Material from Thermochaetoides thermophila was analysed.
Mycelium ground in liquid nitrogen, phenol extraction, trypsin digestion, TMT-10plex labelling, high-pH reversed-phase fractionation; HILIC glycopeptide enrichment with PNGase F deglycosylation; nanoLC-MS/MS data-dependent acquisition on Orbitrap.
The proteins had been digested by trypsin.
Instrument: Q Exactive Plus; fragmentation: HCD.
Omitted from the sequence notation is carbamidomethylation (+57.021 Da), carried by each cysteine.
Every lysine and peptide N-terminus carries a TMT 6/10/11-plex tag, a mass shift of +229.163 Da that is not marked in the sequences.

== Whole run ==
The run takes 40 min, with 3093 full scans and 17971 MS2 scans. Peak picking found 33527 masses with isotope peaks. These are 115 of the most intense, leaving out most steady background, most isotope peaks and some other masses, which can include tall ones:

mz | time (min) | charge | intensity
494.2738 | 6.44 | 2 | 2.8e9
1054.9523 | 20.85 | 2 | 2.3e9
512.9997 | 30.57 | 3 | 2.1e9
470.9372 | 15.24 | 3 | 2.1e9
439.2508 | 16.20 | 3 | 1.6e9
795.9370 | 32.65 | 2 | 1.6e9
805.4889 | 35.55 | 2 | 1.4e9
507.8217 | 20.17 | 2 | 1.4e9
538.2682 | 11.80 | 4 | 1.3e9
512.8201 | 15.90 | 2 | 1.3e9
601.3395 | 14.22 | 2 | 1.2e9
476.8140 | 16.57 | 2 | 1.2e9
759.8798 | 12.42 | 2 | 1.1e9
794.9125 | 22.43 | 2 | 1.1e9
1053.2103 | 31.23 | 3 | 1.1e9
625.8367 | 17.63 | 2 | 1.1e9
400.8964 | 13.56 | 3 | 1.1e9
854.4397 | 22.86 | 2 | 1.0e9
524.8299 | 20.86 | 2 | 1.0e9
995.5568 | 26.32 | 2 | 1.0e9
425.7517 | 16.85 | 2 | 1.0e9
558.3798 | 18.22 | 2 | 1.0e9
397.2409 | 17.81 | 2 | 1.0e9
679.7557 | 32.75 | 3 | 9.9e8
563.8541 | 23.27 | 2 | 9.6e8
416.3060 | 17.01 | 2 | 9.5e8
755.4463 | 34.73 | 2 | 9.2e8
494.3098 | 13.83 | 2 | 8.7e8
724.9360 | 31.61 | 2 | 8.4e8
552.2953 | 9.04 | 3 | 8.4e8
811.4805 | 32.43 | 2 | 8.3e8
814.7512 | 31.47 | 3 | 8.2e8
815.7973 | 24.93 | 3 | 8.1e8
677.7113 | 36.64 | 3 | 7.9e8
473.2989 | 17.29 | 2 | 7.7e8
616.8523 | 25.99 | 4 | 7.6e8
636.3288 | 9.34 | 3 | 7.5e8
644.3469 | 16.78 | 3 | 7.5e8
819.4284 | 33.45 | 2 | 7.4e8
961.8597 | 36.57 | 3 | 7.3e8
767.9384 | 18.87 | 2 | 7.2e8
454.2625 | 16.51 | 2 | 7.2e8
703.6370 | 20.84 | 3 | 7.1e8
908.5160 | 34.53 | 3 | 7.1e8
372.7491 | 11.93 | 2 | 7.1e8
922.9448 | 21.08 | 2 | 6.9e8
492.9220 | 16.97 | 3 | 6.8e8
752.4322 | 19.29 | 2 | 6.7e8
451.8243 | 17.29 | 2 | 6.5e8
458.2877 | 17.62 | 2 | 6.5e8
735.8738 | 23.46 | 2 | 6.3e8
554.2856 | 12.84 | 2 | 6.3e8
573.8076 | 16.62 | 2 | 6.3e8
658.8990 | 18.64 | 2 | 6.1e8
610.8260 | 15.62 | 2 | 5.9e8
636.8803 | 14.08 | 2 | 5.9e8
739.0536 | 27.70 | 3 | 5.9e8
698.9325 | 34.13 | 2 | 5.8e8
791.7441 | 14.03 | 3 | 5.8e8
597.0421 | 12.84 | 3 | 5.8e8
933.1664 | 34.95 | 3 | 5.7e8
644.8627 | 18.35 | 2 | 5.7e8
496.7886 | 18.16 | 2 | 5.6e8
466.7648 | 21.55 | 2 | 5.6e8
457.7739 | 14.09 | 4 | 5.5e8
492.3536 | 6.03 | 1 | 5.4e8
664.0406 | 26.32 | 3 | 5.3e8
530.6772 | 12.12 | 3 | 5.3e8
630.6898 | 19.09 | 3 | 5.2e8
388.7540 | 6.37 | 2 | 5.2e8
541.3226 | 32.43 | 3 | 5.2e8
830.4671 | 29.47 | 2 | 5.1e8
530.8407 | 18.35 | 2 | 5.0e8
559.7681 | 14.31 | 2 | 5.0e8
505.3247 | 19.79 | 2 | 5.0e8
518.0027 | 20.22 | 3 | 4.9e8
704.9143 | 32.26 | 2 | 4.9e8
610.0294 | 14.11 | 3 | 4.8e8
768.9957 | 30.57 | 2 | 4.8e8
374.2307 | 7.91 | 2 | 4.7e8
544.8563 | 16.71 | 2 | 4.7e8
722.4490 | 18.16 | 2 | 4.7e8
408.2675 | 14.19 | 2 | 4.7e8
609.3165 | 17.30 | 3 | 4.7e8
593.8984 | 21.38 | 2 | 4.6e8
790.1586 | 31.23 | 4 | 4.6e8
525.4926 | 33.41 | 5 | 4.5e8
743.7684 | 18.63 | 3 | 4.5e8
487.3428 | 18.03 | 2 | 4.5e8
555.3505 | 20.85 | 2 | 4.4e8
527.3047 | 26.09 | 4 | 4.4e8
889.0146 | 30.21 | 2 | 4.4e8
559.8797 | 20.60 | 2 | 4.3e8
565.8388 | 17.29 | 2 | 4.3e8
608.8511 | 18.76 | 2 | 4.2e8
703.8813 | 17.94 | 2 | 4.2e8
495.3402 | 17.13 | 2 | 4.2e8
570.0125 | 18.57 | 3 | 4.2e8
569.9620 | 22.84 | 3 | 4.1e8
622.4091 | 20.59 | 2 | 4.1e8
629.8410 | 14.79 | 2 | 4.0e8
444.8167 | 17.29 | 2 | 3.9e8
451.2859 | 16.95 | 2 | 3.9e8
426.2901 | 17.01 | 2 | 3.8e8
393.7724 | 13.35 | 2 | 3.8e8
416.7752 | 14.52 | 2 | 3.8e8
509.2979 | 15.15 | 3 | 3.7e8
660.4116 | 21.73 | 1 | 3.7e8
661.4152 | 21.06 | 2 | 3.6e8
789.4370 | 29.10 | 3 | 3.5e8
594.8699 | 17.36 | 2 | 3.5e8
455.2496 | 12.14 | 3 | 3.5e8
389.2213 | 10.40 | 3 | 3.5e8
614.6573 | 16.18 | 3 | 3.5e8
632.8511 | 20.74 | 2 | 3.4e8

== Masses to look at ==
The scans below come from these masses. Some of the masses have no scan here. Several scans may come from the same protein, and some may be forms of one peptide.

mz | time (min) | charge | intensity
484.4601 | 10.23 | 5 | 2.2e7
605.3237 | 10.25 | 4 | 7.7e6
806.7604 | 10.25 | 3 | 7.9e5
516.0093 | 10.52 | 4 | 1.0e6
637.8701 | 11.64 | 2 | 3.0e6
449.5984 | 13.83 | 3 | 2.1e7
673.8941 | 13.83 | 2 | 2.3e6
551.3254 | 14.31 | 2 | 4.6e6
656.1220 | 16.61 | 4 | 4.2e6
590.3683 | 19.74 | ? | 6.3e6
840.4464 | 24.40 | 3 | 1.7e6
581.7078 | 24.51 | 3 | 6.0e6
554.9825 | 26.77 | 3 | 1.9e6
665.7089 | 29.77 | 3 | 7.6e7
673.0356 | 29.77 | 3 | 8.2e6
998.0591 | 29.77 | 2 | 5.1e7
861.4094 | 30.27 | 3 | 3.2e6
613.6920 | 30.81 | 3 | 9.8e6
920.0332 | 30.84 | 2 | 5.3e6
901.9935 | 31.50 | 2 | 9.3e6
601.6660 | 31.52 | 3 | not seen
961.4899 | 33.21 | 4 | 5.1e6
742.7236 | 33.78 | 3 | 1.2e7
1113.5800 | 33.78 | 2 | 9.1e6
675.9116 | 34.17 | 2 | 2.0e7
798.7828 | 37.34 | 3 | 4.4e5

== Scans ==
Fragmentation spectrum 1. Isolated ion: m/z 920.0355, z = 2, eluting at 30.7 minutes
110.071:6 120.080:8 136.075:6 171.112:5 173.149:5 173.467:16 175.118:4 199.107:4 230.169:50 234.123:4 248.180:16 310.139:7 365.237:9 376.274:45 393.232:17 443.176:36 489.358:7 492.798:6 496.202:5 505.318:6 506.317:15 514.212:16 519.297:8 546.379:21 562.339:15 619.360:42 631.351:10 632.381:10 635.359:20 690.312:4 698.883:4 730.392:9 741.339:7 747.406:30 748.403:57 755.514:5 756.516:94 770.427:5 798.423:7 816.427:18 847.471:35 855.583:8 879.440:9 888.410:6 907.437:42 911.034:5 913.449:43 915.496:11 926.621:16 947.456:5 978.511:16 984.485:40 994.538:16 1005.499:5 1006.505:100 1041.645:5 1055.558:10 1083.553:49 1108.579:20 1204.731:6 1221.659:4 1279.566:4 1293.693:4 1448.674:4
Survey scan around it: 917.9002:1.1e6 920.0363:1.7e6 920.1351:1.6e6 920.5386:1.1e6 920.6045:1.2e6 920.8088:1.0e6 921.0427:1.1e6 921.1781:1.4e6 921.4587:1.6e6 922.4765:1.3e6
Annotated peaks: 376.274 y1+ +K, 489.358 y2+ +I, 546.379 y3+ +G, 756.516 y5+ +PL, 855.583 y6+ +V, 926.621 y7+ +A, 1041.645 y8+ +D, 393.232 b1+ +Y, 506.317 b2+ +L, 635.359 b3+ +E, 798.423 b4+ +Y, 913.449 b5+ +D, 984.485 b6+ +A, 1083.553 b7+ +V, 1293.693 b9+ +PL, 365.237 a1+, 770.427 a4+, 1055.558 a7+, 911.034 prec-H2O++, 136.075 immonium Y, 230.169 cleaved tag
Rank 1: YLEYDAVPLGIK
P(correct): 99%
Protein: Nuclear protein localization protein 4 (CTHT_0009420, G0S0B4, Chaetomium thermophilum)

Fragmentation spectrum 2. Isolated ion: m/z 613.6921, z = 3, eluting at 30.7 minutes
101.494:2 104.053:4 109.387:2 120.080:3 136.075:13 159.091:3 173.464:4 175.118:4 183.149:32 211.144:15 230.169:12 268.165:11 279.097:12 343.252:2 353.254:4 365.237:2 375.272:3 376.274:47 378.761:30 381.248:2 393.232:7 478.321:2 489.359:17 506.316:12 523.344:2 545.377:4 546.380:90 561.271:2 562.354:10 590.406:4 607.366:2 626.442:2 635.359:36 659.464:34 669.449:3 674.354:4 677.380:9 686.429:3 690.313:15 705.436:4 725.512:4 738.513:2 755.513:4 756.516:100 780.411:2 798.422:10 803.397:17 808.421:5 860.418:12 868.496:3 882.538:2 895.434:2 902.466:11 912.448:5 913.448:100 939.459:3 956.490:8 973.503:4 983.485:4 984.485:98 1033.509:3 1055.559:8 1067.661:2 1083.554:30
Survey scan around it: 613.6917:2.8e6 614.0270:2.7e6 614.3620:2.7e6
The same neutral mass as scan 1, in a different charge state and at about the same time. The peaks in common include that scan's b4+, b5+, b6+, b7+, y1+, y2+, y3+ and y5+.
Annotated peaks: 376.274 y1+ +K, 489.359 y2+ +I, 546.380 y3+ +G, 659.464 y4+ +L, 756.516 y5+ +P, 378.761 y5++, 393.232 b1+ +Y, 506.316 b2+ +L, 635.359 b3+ +E, 798.422 b4+ +Y, 913.448 b5+ +D, 984.485 b6+ +A, 1083.554 b7+ +V, 780.411 b4-H2O+, 895.434 b5-H2O+, 365.237 a1+, 478.321 a2+, 607.366 a3+, 956.490 a6+, 1055.559 a7+, 183.149 int PL-CO, 211.144 int PL, 268.165 int AVP, 279.097 int YD, 381.248 int AVPL, 136.075 immonium Y, 230.169 cleaved tag
Rank 1: YLEYDAVPLGIK
P(correct): 99%
Protein: Nuclear protein localization protein 4 (CTHT_0009420, G0S0B4, Chaetomium thermophilum)

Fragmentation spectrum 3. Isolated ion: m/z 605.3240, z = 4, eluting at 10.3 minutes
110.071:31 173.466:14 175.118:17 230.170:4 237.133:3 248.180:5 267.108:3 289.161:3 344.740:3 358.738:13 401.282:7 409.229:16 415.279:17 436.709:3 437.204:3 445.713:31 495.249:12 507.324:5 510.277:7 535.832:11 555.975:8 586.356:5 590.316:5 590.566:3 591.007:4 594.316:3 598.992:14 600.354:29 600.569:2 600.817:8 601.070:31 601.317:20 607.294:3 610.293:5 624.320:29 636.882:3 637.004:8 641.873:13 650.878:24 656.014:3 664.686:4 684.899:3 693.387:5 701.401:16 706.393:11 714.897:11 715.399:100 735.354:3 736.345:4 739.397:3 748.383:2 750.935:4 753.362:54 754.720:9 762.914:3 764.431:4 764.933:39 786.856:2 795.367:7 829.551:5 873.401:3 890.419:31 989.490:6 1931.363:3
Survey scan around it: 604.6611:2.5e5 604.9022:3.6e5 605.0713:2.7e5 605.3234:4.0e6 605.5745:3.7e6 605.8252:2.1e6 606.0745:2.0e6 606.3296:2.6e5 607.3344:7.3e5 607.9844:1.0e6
Annotated peaks: 175.118 y1+ +R, 409.229 y3+ +PH, 510.277 y4+ +T, 624.320 y5+ +N, 753.362 y6+ +E, 890.419 y7+ +H, 445.713 y7++, 989.490 y8+ +V, 495.249 y8++, 610.293 y10++ +TE, 795.367 y14++, 358.738 b2++ +KE, 829.551 b3+ +L, 415.279 b3++, 507.324 b5++ +PS, 535.832 b6++ +G, 600.354 b7++ +E, 650.878 b8++ +T, 715.399 b9++ +E, 764.933 b10++ +V, 555.975 b11+++ +H, 598.992 b12+++ +E, 637.004 b13+++ +N, 607.294 y5-NH3+, 735.354 y6-H2O+, 873.401 y7-NH3+, 436.709 y7-H2O++, 437.204 y7-NH3++, 786.856 y14-NH3++, 641.873 b8-H2O++, 706.393 b9-H2O++, 600.817 prec-H2O++++, 601.070 prec-NH3++++, 237.133 int VH, 267.108 int HE, 110.071 immonium H, 230.170 cleaved tag, 601.317 prec-NH3++++ isotope
Rank 1: KELPSGETEVHENTPHR
P(correct): 99%
Protein: Alpha-mannosidase (CTHT_0067100, G0SGP6, Chaetomium thermophilum)

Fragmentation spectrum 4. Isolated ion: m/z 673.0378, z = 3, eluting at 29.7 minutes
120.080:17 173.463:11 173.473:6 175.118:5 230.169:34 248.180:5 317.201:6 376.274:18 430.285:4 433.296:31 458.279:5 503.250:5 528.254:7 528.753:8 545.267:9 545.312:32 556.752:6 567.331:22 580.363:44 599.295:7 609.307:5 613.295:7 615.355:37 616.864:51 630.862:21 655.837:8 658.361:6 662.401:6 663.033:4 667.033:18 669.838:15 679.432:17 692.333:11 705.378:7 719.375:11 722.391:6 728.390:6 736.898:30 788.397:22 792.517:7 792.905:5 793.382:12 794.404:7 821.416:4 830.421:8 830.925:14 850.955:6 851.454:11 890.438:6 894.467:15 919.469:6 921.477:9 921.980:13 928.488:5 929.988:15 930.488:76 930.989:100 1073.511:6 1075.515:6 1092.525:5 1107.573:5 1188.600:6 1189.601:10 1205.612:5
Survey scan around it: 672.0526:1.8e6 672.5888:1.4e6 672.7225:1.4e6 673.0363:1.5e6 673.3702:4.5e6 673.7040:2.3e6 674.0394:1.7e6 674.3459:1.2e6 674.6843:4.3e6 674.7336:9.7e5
Annotated peaks: none made
Rank 1: unassigned

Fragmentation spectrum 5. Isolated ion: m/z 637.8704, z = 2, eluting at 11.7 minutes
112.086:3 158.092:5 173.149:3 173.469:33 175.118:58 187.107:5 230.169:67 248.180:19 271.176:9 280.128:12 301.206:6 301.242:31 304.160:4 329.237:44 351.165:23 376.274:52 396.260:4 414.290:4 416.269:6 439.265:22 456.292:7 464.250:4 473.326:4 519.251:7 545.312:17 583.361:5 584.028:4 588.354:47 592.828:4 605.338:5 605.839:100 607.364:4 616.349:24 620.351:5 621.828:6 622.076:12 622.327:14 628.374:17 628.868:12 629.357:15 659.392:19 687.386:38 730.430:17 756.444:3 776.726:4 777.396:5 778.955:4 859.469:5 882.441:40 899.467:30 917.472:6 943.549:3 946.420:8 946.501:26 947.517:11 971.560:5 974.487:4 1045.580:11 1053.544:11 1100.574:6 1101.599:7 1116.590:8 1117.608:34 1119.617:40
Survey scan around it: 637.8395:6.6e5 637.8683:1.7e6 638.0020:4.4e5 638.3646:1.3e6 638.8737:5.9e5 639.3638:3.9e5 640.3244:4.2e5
Annotated peaks: 376.274 y1+ +K, 588.354 y3+ +PD, 659.392 y4+ +A, 730.430 y5+ +A, 859.469 y6+ +E, 946.501 y7+ +S, 329.237 b1+ +V, 416.269 b2+ +S, 545.312 b3+ +E, 616.349 b4+ +A, 687.386 b5+ +A, 899.467 b7+ +PD, 301.242 a1+, 628.868 prec-H2O++, 629.357 prec-NH3++, 230.169 cleaved tag
Rank 1: VSEAAPDK
P(correct): 99%
Protein: U3 small nucleolar RNA-associated protein 22 (CTHT_0016900, G0S2E0, Chaetomium thermophilum)

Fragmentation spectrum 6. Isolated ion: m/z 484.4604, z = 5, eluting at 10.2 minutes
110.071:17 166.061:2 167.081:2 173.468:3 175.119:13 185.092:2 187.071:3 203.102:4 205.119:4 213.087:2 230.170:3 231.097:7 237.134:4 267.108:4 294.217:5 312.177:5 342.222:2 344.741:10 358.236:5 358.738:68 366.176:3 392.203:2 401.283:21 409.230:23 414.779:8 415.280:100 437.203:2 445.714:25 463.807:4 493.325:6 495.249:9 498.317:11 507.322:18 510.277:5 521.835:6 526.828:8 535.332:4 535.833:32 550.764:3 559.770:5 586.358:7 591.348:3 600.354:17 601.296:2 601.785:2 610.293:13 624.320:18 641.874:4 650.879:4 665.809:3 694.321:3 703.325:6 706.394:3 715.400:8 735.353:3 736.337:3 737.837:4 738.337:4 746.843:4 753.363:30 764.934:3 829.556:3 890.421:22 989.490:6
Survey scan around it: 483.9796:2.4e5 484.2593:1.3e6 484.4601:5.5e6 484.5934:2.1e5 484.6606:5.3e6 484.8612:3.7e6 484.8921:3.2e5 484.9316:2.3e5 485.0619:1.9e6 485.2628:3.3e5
The same neutral mass as scan 3, at another charge and at about the same time. Shared peaks include that scan's y4+, y5+, y6+, y7+, y7++, y8+, y8++ and y10++.
Annotated peaks: 175.119 y1+ +R, 312.177 y2+ +H, 409.230 y3+ +P, 205.119 y3++, 510.277 y4+ +T, 624.320 y5+ +N, 753.363 y6+ +E, 890.421 y7+ +H, 445.714 y7++, 989.490 y8+ +V, 495.249 y8++, 559.770 y9++ +E, 610.293 y10++ +T, 703.325 y12++ +GE, 746.843 y13++ +S, 294.217 b1++ +K, 358.738 b2++ +E, 829.556 b3+ +L, 415.280 b3++, 463.807 b4++ +P, 507.322 b5++ +S, 535.833 b6++ +G, 600.354 b7++ +E, 650.879 b8++ +T, 715.400 b9++ +E, 764.934 b10++ +V, 392.203 y3-NH3+, 735.353 y6-H2O+, 736.337 y6-NH3+, 437.203 y7-NH3++, 550.764 y9-H2O++, 601.785 y10-NH3++, 665.809 y11-H2O++, 694.321 y12-H2O++, 737.837 y13-H2O++, 498.317 b5-H2O++, 526.828 b6-H2O++, 591.348 b7-H2O++, 641.874 b8-H2O++, 706.394 b9-H2O++, 167.081 int PS-H2O, 185.092 int PS, 187.071 int GE, 203.102 int ET-CO, 213.087 int ET-H2O, 231.097 int ET, 237.134 int VH, 267.108 int HE, 366.176 int EVH, 110.071 immonium H, 230.170 cleaved tag, 738.337 y13-H2O++ isotope
Rank 1: KELPSGETEVHENTPHR
P(correct): 99%
Protein: Alpha-mannosidase (CTHT_0067100, G0SGP6, Chaetomium thermophilum)

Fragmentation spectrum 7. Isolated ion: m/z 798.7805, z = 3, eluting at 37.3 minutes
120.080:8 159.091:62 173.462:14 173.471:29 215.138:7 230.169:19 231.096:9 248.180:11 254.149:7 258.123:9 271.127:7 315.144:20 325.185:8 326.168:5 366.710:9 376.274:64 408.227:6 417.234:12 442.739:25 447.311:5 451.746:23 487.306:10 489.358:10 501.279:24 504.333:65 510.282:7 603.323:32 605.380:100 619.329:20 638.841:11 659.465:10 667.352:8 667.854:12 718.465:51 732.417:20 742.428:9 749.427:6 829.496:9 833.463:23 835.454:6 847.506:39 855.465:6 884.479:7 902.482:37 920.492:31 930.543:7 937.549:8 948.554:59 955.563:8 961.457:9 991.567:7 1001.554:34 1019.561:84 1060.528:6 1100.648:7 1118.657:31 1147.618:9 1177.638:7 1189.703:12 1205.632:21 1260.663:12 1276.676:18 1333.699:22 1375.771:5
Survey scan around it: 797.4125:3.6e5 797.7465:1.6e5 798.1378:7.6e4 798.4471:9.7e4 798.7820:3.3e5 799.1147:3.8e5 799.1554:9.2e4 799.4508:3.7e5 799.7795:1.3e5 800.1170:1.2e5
Annotated peaks: 376.274 y1+ +K, 504.333 y2+ +Q, 605.380 y3+ +T, 718.465 y4+ +L, 847.506 y5+ +E, 948.554 y6+ +T, 1118.657 y8+ +GL, 1189.703 y9+ +A, 1375.771 y10+ +W, 619.329 b3+ +EM(ox)I, 732.417 b4+ +L, 833.463 b5+ +T, 920.492 b6+ +S, 1019.561 b7+ +V, 1205.632 b8+ +W, 1276.676 b9+ +A, 1333.699 b10+ +G, 487.306 y2-NH3+, 829.496 y5-H2O+, 930.543 y6-H2O+, 1100.648 y8-H2O+, 902.482 b6-H2O+, 955.563 b7-CH4SO+, 1001.554 b7-H2O+, 991.567 a7+, 1177.638 a8+, 215.138 int LT, 231.096 int TE, 258.123 int WA, 315.144 int WAG, 159.091 immonium W, 230.169 cleaved tag
Rank 1: EM(ox)ILTSVWAGLTELTQK
P(correct): 99%
Protein: Glycogen debranching enzyme (CTHT_0056040, G0SC60, Chaetomium thermophilum)

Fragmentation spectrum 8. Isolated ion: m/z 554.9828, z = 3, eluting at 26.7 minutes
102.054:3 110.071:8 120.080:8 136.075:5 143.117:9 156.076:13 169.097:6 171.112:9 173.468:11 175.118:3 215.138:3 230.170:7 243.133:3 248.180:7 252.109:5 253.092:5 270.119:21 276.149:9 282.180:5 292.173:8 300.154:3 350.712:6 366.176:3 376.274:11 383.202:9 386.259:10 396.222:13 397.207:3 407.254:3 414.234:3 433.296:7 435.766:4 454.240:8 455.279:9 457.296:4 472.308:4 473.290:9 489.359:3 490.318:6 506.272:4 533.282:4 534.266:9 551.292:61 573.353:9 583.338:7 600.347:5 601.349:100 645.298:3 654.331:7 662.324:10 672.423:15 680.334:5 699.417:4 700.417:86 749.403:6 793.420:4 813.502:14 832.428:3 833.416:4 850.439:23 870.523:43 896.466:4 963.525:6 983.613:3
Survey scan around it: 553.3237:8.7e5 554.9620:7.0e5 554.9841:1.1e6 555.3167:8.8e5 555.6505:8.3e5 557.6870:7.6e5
Annotated peaks: 156.076 y1+ +H, 270.119 y2+ +N, 383.202 y3+ +L, 454.240 y4+ +A, 551.292 y5+ +P, 276.149 y5++, 680.334 y6+ +E, 793.420 y7+ +L, 850.439 y8+ +G, 963.525 y9+ +L, 386.259 b2+ +GV, 473.290 b3+ +S, 601.349 b4+ +Q, 700.417 b5+ +V, 813.502 b6+ +L, 870.523 b7+ +G, 983.613 b8+ +L, 252.109 y2-H2O+, 253.092 y2-NH3+, 366.176 y3-NH3+, 534.266 y5-NH3+, 662.324 y6-H2O+, 832.428 y8-H2O+, 833.416 y8-NH3+, 455.279 b3-H2O+, 583.338 b4-H2O+, 573.353 a4+, 672.423 a5+, 143.117 int LG-CO, 169.097 int PA, 171.112 int LG, 215.138 int LE-CO, 243.133 int LE, 282.180 int PAL, 300.154 int GLE, 396.222 int PALN, 397.207 int GLEP, 414.234 int VSQV, 102.054 immonium E, 110.071 immonium H, 230.170 cleaved tag
Rank 1: GVSQVLGLEPALNH
P(correct): 99%
Protein: Alpha-mannosidase (CTHT_0067100, G0SGP6, Chaetomium thermophilum)

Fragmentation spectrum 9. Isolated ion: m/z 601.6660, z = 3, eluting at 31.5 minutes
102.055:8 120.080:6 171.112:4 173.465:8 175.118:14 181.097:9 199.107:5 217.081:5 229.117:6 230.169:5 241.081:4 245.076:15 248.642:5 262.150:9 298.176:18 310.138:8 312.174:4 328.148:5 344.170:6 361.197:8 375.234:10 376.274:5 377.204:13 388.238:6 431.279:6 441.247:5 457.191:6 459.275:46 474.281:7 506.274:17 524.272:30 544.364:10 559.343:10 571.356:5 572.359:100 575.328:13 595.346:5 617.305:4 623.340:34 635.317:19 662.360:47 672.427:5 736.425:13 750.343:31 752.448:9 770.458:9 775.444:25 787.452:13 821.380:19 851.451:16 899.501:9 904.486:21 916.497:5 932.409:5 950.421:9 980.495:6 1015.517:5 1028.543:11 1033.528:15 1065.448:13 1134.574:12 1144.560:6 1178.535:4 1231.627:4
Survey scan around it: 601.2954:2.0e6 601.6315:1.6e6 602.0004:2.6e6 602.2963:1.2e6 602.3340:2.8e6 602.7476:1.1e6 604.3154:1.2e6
Annotated peaks: 175.118 y1+ +R, 361.197 y2+ +W, 474.281 y3+ +I, 575.328 y4+ +T, 662.360 y5+ +S, 775.444 y6+ +L, 904.486 y7+ +E, 1033.528 y8+ +E, 1134.574 y9+ +T, 1231.627 y10+ +P, 388.238 b2+ +AS, 459.275 b3+ +A, 572.359 b4+ +L, 770.458 b6+ +PT, 899.501 b7+ +E, 1028.543 b8+ +E, 344.170 y2-NH3+, 1015.517 y8-H2O+, 752.448 b6-H2O+, 431.279 a3+, 544.364 a4+, 171.112 int PT-CO, 181.097 int PT-H2O, 199.107 int PT, 310.138 int PTE-H2O, 328.148 int PTE, 457.191 int PTEE, 102.055 immonium E, 230.169 cleaved tag
Rank 1: ASALPTEELSTIWR
P(correct): 99%
Protein: Uncharacterized protein (CTHT_0054120, G0SBM6, Chaetomium thermophilum)
Likely also present: M(ox)FVLDEADEMLSR, 3+, precursor 600.96. Ions: 262.150 y2+, 375.234 y3+, 506.274 y4+, 524.272 b2+, 623.340 b3+, 635.317 y5+, 736.425 b4+, 750.343 y6+, 821.380 y7+, 851.451 b5+, 950.421 y8+, 980.495 b6+, 1065.448 y9+, 1178.535 y10+

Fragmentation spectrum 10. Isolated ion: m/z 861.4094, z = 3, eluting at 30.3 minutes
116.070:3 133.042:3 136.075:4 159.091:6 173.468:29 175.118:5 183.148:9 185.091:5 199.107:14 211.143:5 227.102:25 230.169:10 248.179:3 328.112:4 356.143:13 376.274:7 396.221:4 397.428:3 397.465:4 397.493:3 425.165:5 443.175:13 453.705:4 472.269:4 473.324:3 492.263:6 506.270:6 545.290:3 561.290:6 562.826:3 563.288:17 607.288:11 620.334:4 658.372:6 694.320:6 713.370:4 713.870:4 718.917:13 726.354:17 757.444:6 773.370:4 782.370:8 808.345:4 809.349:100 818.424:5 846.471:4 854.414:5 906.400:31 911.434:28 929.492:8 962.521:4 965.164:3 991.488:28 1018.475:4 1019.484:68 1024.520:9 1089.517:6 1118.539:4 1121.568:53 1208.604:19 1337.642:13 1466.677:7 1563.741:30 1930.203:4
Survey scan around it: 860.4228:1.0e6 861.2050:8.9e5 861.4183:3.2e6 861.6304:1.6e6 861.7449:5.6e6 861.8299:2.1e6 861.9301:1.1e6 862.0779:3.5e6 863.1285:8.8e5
Annotated peaks: 175.118 y1+ +R, 506.270 y4+ +PSF, 563.288 y5+ +G, 726.354 y6+ +Y, 854.414 y7+ +Q, 911.434 y8+ +G, 1024.520 y9+ +L, 1121.568 y10+ +P, 561.290 y10++, 1208.604 y11+ +S, 1337.642 y12+ +E, 1466.677 y13+ +E, 1563.741 y14+ +P, 782.370 y14++, 492.263 b2+ +FD, 607.288 b3+ +D, 694.320 b4+ +S, 809.349 b5+ +D, 906.400 b6+ +P, 1019.484 b7+ +I, 773.370 y14-H2O++, 991.488 a7+, 183.148 int PI-CO, 185.091 int SP, 199.107 int PE-CO, 211.143 int PI, 227.102 int PE, 356.143 int PEE, 396.221 int PLGQ, 443.175 int PEES, 136.075 immonium Y, 230.169 cleaved tag
Rank 1: FDDSDPIPEESPLGQYGPSFR
P(correct): 99%
Protein: Methyltransferase-like protein (CTHT_0029030, G0S816, Chaetomium thermophilum)

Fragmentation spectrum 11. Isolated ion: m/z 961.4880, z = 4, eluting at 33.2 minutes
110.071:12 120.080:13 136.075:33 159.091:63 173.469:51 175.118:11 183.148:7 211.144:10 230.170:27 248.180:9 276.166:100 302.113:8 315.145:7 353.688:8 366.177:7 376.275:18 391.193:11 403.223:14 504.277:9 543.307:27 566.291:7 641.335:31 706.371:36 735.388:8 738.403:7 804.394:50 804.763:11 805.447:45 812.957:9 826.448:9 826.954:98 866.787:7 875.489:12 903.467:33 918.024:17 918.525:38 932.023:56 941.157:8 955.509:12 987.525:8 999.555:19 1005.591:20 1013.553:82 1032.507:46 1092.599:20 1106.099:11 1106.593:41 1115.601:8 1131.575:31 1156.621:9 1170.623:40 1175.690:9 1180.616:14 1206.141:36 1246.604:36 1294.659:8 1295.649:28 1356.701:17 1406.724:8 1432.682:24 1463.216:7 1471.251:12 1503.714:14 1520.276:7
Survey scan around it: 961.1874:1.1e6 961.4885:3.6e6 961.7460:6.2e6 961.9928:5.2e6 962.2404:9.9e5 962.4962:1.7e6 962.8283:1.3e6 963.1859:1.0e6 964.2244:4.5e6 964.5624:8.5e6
Annotated peaks: 175.118 y1+ +R, 276.166 y2+ +T, 391.193 y3+ +D, 504.277 y4+ +L, 641.335 y5+ +H, 804.394 y6+ +Y, 903.467 y7+ +V, 1032.507 y8+ +E, 1131.575 y9+ +V, 566.291 y9++, 1246.604 y10+ +D, 1432.682 y11+ +W, 1503.714 y12+ +A, 1463.216 y21++, 543.307 b3+ +ANQ, 706.371 b4+ +Y, 918.525 b6+ +VI, 1180.616 b8+ +FD, 1295.649 b9+ +D, 826.954 b10++ +K, 875.489 b11++ +P, 932.023 b12++ +L, 1013.553 b13++ +Y, 1106.593 b14++ +W, 1170.623 b15++ +Q, 1206.141 b16++ +A, 1356.701 b18++ +WD, 1520.276 b21++ +VEV, 183.148 int PL-CO, 211.144 int PL, 302.113 int WD, 315.145 int WQ, 366.177 int HLD, 735.388 int FDDK, 110.071 immonium H, 120.080 immonium F, 136.075 immonium Y, 159.091 immonium W, 230.170 cleaved tag
Rank 1: ANQYVIFDDKPLYWQAWDVEVYHLDTR
P(correct): 99%
Protein: Alpha-mannosidase (CTHT_0067100, G0SGP6, Chaetomium thermophilum)

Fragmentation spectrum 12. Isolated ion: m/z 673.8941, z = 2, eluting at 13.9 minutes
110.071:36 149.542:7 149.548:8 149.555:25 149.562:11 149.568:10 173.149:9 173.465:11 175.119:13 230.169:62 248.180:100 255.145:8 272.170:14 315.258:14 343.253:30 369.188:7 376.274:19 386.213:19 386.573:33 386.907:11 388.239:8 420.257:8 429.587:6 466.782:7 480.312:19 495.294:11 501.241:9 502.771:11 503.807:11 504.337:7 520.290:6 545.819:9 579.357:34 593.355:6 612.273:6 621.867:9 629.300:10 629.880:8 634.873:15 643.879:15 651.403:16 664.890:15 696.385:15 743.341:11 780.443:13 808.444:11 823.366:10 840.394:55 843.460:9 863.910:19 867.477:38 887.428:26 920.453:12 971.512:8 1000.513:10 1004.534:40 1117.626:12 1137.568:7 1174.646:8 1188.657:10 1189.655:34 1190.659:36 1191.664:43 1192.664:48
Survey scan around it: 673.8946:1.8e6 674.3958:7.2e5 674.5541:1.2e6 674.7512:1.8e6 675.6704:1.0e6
Annotated peaks: 376.274 y1+ +K, 504.337 y2+ +Q, 651.403 y3+ +F, 780.443 y4+ +E, 867.477 y5+ +S, 1004.534 y6+ +H, 502.771 y6++, 343.253 b1+ +L, 480.312 b2+ +H, 696.385 b4+ +SE, 843.460 b5+ +F, 971.512 b6+ +Q, 315.258 a1+, 664.890 prec-H2O++, 110.071 immonium H, 230.169 cleaved tag
Rank 1: LHSEFQK
P(correct): 99%
Protein: Vacuolar protein sorting-associated protein 17 (CTHT_0037840, G0S876, Chaetomium thermophilum)

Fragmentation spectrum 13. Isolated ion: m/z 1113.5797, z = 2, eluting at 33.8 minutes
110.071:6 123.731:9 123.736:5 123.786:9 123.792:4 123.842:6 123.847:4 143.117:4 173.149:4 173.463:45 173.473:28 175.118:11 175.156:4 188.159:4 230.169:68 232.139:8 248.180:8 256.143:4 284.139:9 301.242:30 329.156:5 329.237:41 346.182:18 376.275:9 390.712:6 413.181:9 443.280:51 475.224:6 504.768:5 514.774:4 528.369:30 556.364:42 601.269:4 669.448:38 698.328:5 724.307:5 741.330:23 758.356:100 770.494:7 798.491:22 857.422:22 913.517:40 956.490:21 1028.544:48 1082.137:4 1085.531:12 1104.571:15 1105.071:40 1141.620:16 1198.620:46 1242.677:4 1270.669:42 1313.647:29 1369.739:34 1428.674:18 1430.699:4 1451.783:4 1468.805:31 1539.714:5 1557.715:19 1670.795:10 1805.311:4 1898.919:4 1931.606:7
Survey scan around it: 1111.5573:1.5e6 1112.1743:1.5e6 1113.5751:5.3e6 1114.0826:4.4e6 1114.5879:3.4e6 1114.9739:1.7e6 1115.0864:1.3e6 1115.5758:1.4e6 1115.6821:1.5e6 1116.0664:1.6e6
Annotated peaks: 175.118 y1+ +R, 232.139 y2+ +G, 346.182 y3+ +N, 475.224 y4+ +E, 758.356 y6+ +PW, 857.422 y7+ +V, 956.490 y8+ +V, 1085.531 y9+ +E, 1198.620 y10+ +L, 1313.647 y11+ +D, 1428.674 y12+ +D, 1557.715 y13+ +E, 1670.795 y14+ +L, 329.237 b1+ +V, 443.280 b2+ +N, 556.364 b3+ +L, 669.448 b4+ +L, 798.491 b5+ +E, 913.517 b6+ +D, 1028.544 b7+ +D, 1141.620 b8+ +L, 1270.669 b9+ +E, 1369.739 b10+ +V, 1468.805 b11+ +V, 329.156 y3-NH3+, 741.330 y6-NH3+, 1539.714 y13-H2O+, 1451.783 b11-NH3+, 301.242 a1+, 528.369 a3+, 770.494 a5+, 1242.677 a9+, 1104.571 prec-H2O++, 1105.071 prec-NH3++, 256.143 int PW-CO, 284.139 int PW, 413.181 int PWE, 230.169 cleaved tag
Rank 1: VNLLEDDLEVVPWENGR
P(correct): 99%
Protein: Alpha-mannosidase (CTHT_0067100, G0SGP6, Chaetomium thermophilum)

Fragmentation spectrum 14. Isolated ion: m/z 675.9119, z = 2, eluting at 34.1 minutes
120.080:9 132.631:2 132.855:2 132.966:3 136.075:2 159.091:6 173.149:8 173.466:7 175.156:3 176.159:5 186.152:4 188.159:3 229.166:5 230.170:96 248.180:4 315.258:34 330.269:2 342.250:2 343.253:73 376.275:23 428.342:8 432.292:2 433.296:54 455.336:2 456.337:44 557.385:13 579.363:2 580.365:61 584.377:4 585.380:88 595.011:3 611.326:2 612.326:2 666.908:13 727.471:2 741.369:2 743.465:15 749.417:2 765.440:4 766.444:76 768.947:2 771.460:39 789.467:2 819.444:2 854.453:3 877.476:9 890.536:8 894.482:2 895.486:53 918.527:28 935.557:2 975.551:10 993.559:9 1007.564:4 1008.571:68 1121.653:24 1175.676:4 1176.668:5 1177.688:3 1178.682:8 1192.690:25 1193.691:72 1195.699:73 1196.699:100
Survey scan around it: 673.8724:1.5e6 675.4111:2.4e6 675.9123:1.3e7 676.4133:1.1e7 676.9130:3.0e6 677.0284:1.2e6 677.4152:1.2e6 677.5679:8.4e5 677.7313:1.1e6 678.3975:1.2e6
Annotated peaks: 376.275 y1+ +K, 433.296 y2+ +G, 580.365 y3+ +F, 766.444 y4+ +W, 895.486 y5+ +E, 1008.571 y6+ +L, 343.253 b1+ +L, 456.337 b2+ +L, 585.380 b3+ +E, 771.460 b4+ +W, 918.527 b5+ +F, 975.551 b6+ +G, 749.417 y4-NH3+, 877.476 y5-H2O+, 315.258 a1+, 428.342 a2+, 557.385 a3+, 743.465 a4+, 890.536 a5+, 666.908 prec-H2O++, 120.080 immonium F, 159.091 immonium W, 230.170 cleaved tag
Rank 1: LLEWFGK
P(correct): 99%
Protein: Uncharacterized protein (CTHT_0054120, G0SBM6, Chaetomium thermophilum)

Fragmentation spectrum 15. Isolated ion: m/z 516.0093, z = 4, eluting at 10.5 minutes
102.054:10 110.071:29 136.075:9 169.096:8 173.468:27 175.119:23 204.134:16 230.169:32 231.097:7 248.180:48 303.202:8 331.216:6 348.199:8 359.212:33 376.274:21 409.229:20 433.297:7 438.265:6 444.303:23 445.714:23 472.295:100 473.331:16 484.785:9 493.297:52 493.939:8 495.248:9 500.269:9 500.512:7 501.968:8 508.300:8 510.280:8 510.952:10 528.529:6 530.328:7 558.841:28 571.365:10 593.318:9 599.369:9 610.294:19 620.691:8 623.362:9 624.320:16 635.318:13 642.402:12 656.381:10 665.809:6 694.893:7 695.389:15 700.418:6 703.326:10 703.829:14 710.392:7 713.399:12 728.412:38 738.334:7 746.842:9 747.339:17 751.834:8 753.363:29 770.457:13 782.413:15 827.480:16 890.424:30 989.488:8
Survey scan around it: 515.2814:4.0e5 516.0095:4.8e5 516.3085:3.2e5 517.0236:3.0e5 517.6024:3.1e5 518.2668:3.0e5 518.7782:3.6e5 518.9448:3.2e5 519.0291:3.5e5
Against scan 6, the neutral mass is about 357.26 Da lighter. The peaks in common include that scan's y6+, y7+, y7++, y8+, y8++, y10++, y12++ and y13++. Moved by the same mass: that scan's b3+ to 472.295 (b2+ here).
Annotated peaks: 175.119 y1+ +R, 409.229 y3+ +PH, 510.280 y4+ +T, 624.320 y5+ +N, 753.363 y6+ +E, 890.424 y7+ +H, 445.714 y7++, 989.488 y8+ +V, 495.248 y8++, 610.294 y10++ +TE, 703.326 y12++ +GE, 746.842 y13++ +S, 359.212 b1+ +E, 472.295 b2+ +L, 656.381 b4+ +PS, 713.399 b5+ +G, 665.809 y11-H2O++, 738.334 y13-NH3++, 695.389 b5-H2O+, 331.216 a1+, 444.303 a2+, 231.097 int ET, 102.054 immonium E, 110.071 immonium H, 230.169 cleaved tag, 703.829 y12++ isotope, 747.339 y13++ isotope
Rank 1: ELPSGETEVHENTPHR
P(correct): 99%
Protein: Alpha-mannosidase (CTHT_0067100, G0SGP6, Chaetomium thermophilum)

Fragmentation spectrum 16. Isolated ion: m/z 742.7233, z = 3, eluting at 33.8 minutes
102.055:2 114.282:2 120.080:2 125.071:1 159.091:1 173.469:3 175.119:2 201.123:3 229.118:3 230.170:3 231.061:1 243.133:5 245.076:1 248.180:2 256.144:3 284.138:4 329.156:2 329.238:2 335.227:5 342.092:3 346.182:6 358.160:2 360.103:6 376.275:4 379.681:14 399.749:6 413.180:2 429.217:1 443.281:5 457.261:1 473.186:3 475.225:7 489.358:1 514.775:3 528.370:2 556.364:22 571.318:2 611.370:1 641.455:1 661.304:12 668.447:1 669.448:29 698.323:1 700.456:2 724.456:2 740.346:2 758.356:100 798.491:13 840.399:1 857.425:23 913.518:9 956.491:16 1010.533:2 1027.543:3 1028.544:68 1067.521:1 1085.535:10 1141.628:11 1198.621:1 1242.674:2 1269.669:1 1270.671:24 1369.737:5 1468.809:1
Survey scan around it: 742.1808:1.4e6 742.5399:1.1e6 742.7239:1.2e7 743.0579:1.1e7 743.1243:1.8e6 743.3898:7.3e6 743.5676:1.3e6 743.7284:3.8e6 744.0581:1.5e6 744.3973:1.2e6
Same neutral mass as scan 13, in a different charge state and at about the same time. Recurring here: that scan's y1+, y3+, y4+, y6+, y7+, y8+, y9+ and y10+.
Annotated peaks: 175.119 y1+ +R, 346.182 y3+ +NG, 475.225 y4+ +E, 661.304 y5+ +W, 758.356 y6+ +P, 379.681 y6++, 857.425 y7+ +V, 429.217 y7++, 956.491 y8+ +V, 1085.535 y9+ +E, 1198.621 y10+ +L, 329.238 b1+ +V, 443.281 b2+ +N, 556.364 b3+ +L, 669.448 b4+ +L, 798.491 b5+ +E, 913.518 b6+ +D, 1028.544 b7+ +D, 1141.628 b8+ +L, 1270.671 b9+ +E, 1369.737 b10+ +V, 1468.809 b11+ +V, 329.156 y3-NH3+, 740.346 y6-H2O+, 840.399 y7-NH3+, 1067.521 y9-H2O+, 1010.533 b7-H2O+, 528.370 a3+, 641.455 a4+, 1242.674 a9+, 201.123 int DL-CO, 229.118 int DL, 231.061 int DD, 243.133 int LE, 245.076 int ED, 256.144 int PW-CO, 284.138 int PW, 342.092 int EDD-H2O, 358.160 int LED, 360.103 int EDD, 413.180 int PWE, 473.186 int LEDD, 102.055 immonium E, 159.091 immonium W, 230.170 cleaved tag
Rank 1: VNLLEDDLEVVPWENGR
P(correct): 99%
Protein: Alpha-mannosidase (CTHT_0067100, G0SGP6, Chaetomium thermophilum)

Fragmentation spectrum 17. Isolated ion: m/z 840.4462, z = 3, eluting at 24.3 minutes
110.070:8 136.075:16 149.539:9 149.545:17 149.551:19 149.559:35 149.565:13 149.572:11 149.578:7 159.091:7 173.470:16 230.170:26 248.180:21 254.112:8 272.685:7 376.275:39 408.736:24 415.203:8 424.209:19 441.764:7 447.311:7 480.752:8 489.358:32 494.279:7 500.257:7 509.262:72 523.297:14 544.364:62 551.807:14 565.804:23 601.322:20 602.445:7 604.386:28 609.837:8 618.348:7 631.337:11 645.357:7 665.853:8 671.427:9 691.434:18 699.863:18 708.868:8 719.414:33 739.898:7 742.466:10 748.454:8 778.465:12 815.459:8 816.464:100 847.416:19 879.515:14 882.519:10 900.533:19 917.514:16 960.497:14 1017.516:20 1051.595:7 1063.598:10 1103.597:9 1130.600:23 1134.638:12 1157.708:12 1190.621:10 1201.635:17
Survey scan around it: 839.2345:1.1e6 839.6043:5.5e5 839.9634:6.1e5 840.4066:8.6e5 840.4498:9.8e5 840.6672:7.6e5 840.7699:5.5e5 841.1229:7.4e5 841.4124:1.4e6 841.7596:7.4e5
Annotated peaks: 376.275 y1+ +K, 489.358 y2+ +L, 604.386 y3+ +D, 719.414 y4+ +N(deam), 816.464 y5+ +P, 408.736 y5++, 917.514 y6+ +T, 1103.597 y7+ +W, 1190.621 y8+ +S, 494.279 b2+ +TY, 631.337 b3+ +H, 847.416 b5+ +SE, 424.209 b5++, 960.497 b6+ +I, 480.752 b6++, 1017.516 b7+ +G, 509.262 b7++, 1130.600 b8+ +I, 565.804 b8++, 1201.635 b9+ +A, 601.322 b9++, 708.868 b11++ +QS, 415.203 b5-H2O++, 500.257 b7-H2O++, 699.863 b11-H2O++, 110.070 immonium H, 136.075 immonium Y, 159.091 immonium W, 230.170 cleaved tag
Rank 1: TYHSEIGIAQSWTPN(deam)DLK
P(correct): 99%
Protein: Methyltransferase-like protein (CTHT_0029030, G0S816, Chaetomium thermophilum)

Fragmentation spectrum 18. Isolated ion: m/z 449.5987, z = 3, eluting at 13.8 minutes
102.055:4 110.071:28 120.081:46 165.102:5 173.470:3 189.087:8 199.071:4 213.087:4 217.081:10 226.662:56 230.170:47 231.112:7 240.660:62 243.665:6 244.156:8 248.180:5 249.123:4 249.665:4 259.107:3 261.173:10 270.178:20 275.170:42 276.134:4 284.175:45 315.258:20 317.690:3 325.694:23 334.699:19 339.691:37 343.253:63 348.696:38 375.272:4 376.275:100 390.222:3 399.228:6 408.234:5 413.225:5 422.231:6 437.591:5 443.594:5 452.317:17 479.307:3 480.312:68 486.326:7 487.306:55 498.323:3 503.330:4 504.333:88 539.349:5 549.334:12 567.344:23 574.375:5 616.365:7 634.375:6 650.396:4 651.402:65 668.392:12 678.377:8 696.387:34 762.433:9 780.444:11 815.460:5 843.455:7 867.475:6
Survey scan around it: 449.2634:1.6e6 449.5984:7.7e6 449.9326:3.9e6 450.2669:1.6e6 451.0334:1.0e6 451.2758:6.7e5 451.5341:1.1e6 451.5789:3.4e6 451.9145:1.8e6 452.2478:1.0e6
The same neutral mass as scan 12, at another charge and at about the same time. Recurring here: scan 12's b2+, b4+, b5+, y1+, y2+, y3+, y4+ and y5+.
Annotated peaks: 376.275 y1+ +K, 504.333 y2+ +Q, 651.402 y3+ +F, 780.444 y4+ +E, 867.475 y5+ +S, 343.253 b1+ +L, 480.312 b2+ +H, 240.660 b2++, 567.344 b3+ +S, 284.175 b3++, 696.387 b4+ +E, 348.696 b4++, 843.455 b5+ +F, 422.231 b5++, 486.326 y2-H2O+, 487.306 y2-NH3+, 244.156 y2-NH3++, 634.375 y3-NH3+, 317.690 y3-NH3++, 762.433 y4-H2O+, 549.334 b3-H2O+, 275.170 b3-H2O++, 678.377 b4-H2O+, 339.691 b4-H2O++, 413.225 b5-H2O++, 315.258 a1+, 452.317 a2+, 539.349 a3+, 668.392 a4+, 815.460 a5+, 443.594 prec-H2O+++, 189.087 int SE-CO, 199.071 int SE-H2O, 217.081 int SE, 276.134 int FQ, 102.055 immonium E, 110.071 immonium H, 120.081 immonium F, 230.170 cleaved tag
Rank 1: LHSEFQK
P(correct): 99%
Protein: Vacuolar protein sorting-associated protein 17 (CTHT_0037840, G0S876, Chaetomium thermophilum)

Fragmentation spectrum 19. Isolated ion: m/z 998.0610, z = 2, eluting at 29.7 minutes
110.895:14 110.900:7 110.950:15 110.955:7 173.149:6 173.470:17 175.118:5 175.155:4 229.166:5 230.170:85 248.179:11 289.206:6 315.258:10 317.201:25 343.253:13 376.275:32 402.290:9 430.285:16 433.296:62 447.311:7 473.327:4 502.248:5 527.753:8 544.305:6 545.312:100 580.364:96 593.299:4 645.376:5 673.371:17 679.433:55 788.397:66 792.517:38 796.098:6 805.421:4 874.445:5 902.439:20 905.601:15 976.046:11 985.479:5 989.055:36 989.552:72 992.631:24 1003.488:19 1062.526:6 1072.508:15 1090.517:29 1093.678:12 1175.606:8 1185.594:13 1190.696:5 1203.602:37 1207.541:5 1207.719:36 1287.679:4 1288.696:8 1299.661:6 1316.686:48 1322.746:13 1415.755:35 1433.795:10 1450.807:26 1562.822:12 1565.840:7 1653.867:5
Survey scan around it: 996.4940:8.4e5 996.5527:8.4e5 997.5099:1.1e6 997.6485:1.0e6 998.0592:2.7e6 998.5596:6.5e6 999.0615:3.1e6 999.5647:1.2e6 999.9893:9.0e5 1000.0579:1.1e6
Annotated peaks: 376.275 y1+ +K, 433.296 y2+ +G, 580.364 y3+ +F, 679.433 y4+ +V, 792.517 y5+ +L, 905.601 y6+ +L, 992.631 y7+ +S, 1093.678 y8+ +T, 1207.719 y9+ +N, 1322.746 y10+ +D, 1450.807 y11+ +Q, 1565.840 y12+ +D, 317.201 b1+ +S, 430.285 b2+ +L, 545.312 b3+ +D, 673.371 b4+ +Q, 788.397 b5+ +D, 902.439 b6+ +N, 1003.488 b7+ +T, 1090.517 b8+ +S, 1203.602 b9+ +L, 1316.686 b10+ +L, 1415.755 b11+ +V, 1562.822 b12+ +F, 1190.696 y9-NH3+, 985.479 b7-H2O+, 1072.508 b8-H2O+, 1185.594 b9-H2O+, 1299.661 b10-NH3+, 289.206 a1+, 402.290 a2+, 645.376 a4+, 874.445 a6+, 1062.526 a8+, 1175.606 a9+, 1288.696 a10+, 989.055 prec-H2O++, 989.552 prec-NH3++, 230.170 cleaved tag
Rank 1: SLDQDNTSLLVFGK
P(correct): 99%
Protein: Alpha-mannosidase (CTHT_0067100, G0SGP6, Chaetomium thermophilum)

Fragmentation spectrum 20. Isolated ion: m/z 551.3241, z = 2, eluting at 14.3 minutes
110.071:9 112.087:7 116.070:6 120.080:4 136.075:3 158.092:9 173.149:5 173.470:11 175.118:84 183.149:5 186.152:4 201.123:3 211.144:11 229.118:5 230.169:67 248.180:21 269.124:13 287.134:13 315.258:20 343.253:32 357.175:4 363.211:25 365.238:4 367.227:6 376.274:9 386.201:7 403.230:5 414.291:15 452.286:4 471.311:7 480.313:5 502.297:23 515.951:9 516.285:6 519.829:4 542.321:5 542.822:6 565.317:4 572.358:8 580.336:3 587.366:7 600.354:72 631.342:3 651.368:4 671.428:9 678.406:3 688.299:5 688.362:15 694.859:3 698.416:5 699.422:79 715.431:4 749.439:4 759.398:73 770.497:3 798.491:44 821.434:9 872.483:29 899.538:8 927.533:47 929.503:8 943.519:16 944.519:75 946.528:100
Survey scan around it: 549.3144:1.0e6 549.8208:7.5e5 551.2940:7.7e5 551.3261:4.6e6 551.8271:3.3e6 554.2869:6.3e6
Annotated peaks: 175.118 y1+ +R, 403.230 y3+ +VE, 502.297 y4+ +V, 631.342 y5+ +E, 688.362 y6+ +G, 759.398 y7+ +A, 343.253 b1+ +I, 414.291 b2+ +A, 471.311 b3+ +G, 600.354 b4+ +E, 699.422 b5+ +V, 798.491 b6+ +V, 927.533 b7+ +E, 158.092 y1-NH3+, 287.134 y2-NH3+, 386.201 y3-NH3+, 315.258 a1+, 572.358 a4+, 671.428 a5+, 770.497 a6+, 899.538 a7+, 542.321 prec-H2O++, 201.123 int EV-CO, 229.118 int EV, 357.175 int AGEV, 112.087 immonium R-NH3, 230.169 cleaved tag, 542.822 prec-H2O++ isotope
Rank 1: IAGEVVER
P(correct): 99%
Protein: U3 small nucleolar RNA-associated protein 22 (CTHT_0016900, G0S2E0, Chaetomium thermophilum)

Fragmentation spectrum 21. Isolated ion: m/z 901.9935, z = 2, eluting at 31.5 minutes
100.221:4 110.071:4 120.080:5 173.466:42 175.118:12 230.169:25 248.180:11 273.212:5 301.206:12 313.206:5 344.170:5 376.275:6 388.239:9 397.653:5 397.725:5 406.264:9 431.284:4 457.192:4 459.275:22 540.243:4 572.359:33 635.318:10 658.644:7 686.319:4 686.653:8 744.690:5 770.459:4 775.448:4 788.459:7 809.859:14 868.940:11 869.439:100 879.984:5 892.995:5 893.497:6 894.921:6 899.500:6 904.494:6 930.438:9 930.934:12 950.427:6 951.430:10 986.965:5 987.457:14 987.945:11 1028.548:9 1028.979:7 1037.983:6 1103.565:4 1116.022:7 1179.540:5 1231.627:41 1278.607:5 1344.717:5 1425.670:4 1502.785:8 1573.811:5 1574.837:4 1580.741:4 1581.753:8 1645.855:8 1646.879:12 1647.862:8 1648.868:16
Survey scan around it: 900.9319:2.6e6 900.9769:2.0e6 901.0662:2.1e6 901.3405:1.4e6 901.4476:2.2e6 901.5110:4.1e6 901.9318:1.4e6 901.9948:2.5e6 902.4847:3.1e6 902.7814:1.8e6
Same neutral mass as scan 9, in a different charge state and at about the same time. The peaks in common include scan 9's b4+, b6+, b7+, b8+, y1+, y6+, y7+ and y10+.
Annotated peaks: 175.118 y1+ +R, 775.448 y6+, 904.494 y7+ +E, 1231.627 y10+ +PTE, 1344.717 y11+ +L, 1502.785 y13+ +SA, 301.206 b1+ +A, 388.239 b2+ +S, 459.275 b3+ +A, 572.359 b4+ +L, 770.459 b6+ +PT, 899.500 b7+ +E, 1028.548 b8+ +E, 344.170 y2-NH3+, 273.212 a1+, 431.284 a3+, 892.995 prec-H2O++, 457.192 int PTEE, 230.169 cleaved tag, 893.497 prec-H2O++ isotope
Rank 1: ASALPTEELSTIWR
P(correct): 99%
Protein: Uncharacterized protein (CTHT_0054120, G0SBM6, Chaetomium thermophilum)

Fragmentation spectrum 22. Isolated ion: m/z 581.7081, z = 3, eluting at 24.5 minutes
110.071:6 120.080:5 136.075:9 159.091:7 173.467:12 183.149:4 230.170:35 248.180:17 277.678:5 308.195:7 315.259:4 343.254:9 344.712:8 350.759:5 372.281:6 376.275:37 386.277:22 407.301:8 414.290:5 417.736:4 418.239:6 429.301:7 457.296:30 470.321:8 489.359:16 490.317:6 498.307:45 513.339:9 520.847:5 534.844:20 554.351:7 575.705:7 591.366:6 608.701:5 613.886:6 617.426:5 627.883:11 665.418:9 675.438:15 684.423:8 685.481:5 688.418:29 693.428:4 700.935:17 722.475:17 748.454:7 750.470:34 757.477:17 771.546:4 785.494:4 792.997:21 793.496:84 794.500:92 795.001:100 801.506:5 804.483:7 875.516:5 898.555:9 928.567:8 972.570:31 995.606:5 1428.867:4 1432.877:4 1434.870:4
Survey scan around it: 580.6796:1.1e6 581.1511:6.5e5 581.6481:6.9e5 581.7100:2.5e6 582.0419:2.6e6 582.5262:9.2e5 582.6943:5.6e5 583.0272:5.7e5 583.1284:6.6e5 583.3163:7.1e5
Annotated peaks: 376.275 y1+ +K, 489.359 y2+ +L, 675.438 y3+ +W, 804.483 y4+ +E, 875.516 y5+ +A, 972.570 y6+ +P, 665.418 y7++ +K, 700.935 y8++ +A, 343.254 b1+ +L, 414.290 b2+ +A, 771.546 b3+ +K, 386.277 b3++, 470.321 b5++ +PA, 534.844 b6++ +E, 627.883 b7++ +W, 684.423 b8++ +L, 315.259 a1+, 575.705 prec-H2O+++, 159.091 immonium W, 230.170 cleaved tag
Rank 1: LAKPAEWLK
P(correct): 99%
Protein: Glycogen debranching enzyme (CTHT_0056040, G0SC60, Chaetomium thermophilum)

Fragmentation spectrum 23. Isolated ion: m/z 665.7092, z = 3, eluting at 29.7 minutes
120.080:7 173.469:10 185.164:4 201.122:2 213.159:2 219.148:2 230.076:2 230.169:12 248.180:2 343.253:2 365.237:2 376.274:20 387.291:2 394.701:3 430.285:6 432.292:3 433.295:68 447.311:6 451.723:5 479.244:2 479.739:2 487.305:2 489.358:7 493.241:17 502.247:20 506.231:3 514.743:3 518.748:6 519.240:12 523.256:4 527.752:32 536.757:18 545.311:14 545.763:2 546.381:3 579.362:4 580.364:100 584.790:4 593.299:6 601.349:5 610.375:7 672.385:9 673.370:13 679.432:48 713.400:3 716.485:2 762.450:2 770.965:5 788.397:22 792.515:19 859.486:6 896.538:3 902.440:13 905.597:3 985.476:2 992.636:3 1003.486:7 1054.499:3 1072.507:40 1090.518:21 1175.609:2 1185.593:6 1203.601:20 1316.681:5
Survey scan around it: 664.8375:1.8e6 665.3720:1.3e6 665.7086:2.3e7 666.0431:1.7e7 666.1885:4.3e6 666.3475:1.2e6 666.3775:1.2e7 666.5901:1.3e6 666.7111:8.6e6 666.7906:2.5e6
The same neutral mass as scan 19, in a different charge state and at about the same time. Recurring here: scan 19's b10+, y1+, y2+, y3+, y4+, y5+, y6+ and y7+.
Annotated peaks: 376.274 y1+ +K, 433.295 y2+ +G, 580.364 y3+ +F, 679.432 y4+ +V, 792.515 y5+ +L, 905.597 y6+ +L, 992.636 y7+ +S, 430.285 b2+ +SL, 545.311 b3+ +D, 673.370 b4+ +Q, 788.397 b5+ +D, 902.440 b6+ +N, 1003.486 b7+ +T, 1090.518 b8+ +S, 1203.601 b9+ +L, 1316.681 b10+ +L, 985.476 b7-H2O+, 1072.507 b8-H2O+, 1185.593 b9-H2O+, 1175.609 a9+, 185.164 int LV-CO, 201.122 int SL, 213.159 int LV, 230.076 int DN, 120.080 immonium F, 230.169 cleaved tag
Rank 1: SLDQDNTSLLVFGK
P(correct): 99%
Protein: Alpha-mannosidase (CTHT_0067100, G0SGP6, Chaetomium thermophilum)

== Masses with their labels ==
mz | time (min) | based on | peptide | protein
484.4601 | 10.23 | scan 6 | KELPSGETEVHENTPHR | Alpha-mannosidase (G0SGP6)
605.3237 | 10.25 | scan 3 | KELPSGETEVHENTPHR | Alpha-mannosidase (G0SGP6)
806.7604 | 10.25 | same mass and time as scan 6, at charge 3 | KELPSGETEVHENTPHR | Alpha-mannosidase (G0SGP6)
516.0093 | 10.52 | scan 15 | ELPSGETEVHENTPHR | Alpha-mannosidase (G0SGP6)
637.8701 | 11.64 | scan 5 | VSEAAPDK | U3 small nucleolar RNA-associated protein 22 (G0S2E0)
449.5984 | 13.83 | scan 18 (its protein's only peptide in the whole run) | LHSEFQK | Vacuolar protein sorting-associated protein 17 (G0S876) (rests on one peptide)
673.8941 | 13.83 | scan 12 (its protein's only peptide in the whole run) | LHSEFQK | Vacuolar protein sorting-associated protein 17 (G0S876) (rests on one peptide)
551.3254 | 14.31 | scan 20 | IAGEVVER | U3 small nucleolar RNA-associated protein 22 (G0S2E0)
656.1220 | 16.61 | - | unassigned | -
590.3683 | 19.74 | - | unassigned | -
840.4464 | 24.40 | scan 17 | TYHSEIGIAQSWTPN(deam)DLK | Methyltransferase-like protein (G0S816)
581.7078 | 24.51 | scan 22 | LAKPAEWLK | Glycogen debranching enzyme (G0SC60)
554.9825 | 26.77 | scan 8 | GVSQVLGLEPALNH | Alpha-mannosidase (G0SGP6)
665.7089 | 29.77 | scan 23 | SLDQDNTSLLVFGK | Alpha-mannosidase (G0SGP6)
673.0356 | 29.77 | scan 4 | unassigned | -
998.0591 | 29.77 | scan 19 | SLDQDNTSLLVFGK | Alpha-mannosidase (G0SGP6)
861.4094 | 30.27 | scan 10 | FDDSDPIPEESPLGQYGPSFR | Methyltransferase-like protein (G0S816)
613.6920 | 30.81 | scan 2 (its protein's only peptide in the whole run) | YLEYDAVPLGIK | Nuclear protein localization protein 4 (G0S0B4) (rests on one peptide)
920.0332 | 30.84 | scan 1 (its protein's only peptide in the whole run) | YLEYDAVPLGIK | Nuclear protein localization protein 4 (G0S0B4) (rests on one peptide)
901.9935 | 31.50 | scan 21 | ASALPTEELSTIWR | Uncharacterized protein (G0SBM6)
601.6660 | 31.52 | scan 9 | ASALPTEELSTIWR | Uncharacterized protein (G0SBM6)
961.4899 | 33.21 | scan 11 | ANQYVIFDDKPLYWQAWDVEVYHLDTR | Alpha-mannosidase (G0SGP6)
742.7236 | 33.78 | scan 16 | VNLLEDDLEVVPWENGR | Alpha-mannosidase (G0SGP6)
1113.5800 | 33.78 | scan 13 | VNLLEDDLEVVPWENGR | Alpha-mannosidase (G0SGP6)
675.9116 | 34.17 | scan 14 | LLEWFGK | Uncharacterized protein (G0SBM6)
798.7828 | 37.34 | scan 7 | EM(ox)ILTSVWAGLTELTQK | Glycogen debranching enzyme (G0SC60)

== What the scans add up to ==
- Scans 3, 6, 8, 11, 13, 15, 16, 19 and 23: 6 peptides of Alpha-mannosidase (CTHT_0067100, G0SGP6, Chaetomium thermophilum). These scans cover residues 480-493, 646-659, 753-796 and 1045-1061 of its 1079 residues.
- Scans 5 and 20: 2 peptides of U3 small nucleolar RNA-associated protein 22 (CTHT_0016900, G0S2E0, Chaetomium thermophilum). These scans cover residues 459-466 and 1158-1165 of its 1171 residues.
- Scans 7 and 22: 2 peptides of Glycogen debranching enzyme (CTHT_0056040, G0SC60, Chaetomium thermophilum). These scans cover residues 1004-1012 and 1506-1522 of its 1567 residues.
- Scans 9, 14 and 21: 2 peptides of Uncharacterized protein (CTHT_0054120, G0SBM6, Chaetomium thermophilum). These scans cover residues 148-161 and 312-318 of its 336 residues.
- Scans 10 and 17: 2 peptides of Methyltransferase-like protein (CTHT_0029030, G0S816, Chaetomium thermophilum). These scans cover residues 70-87 and 220-240 of its 355 residues.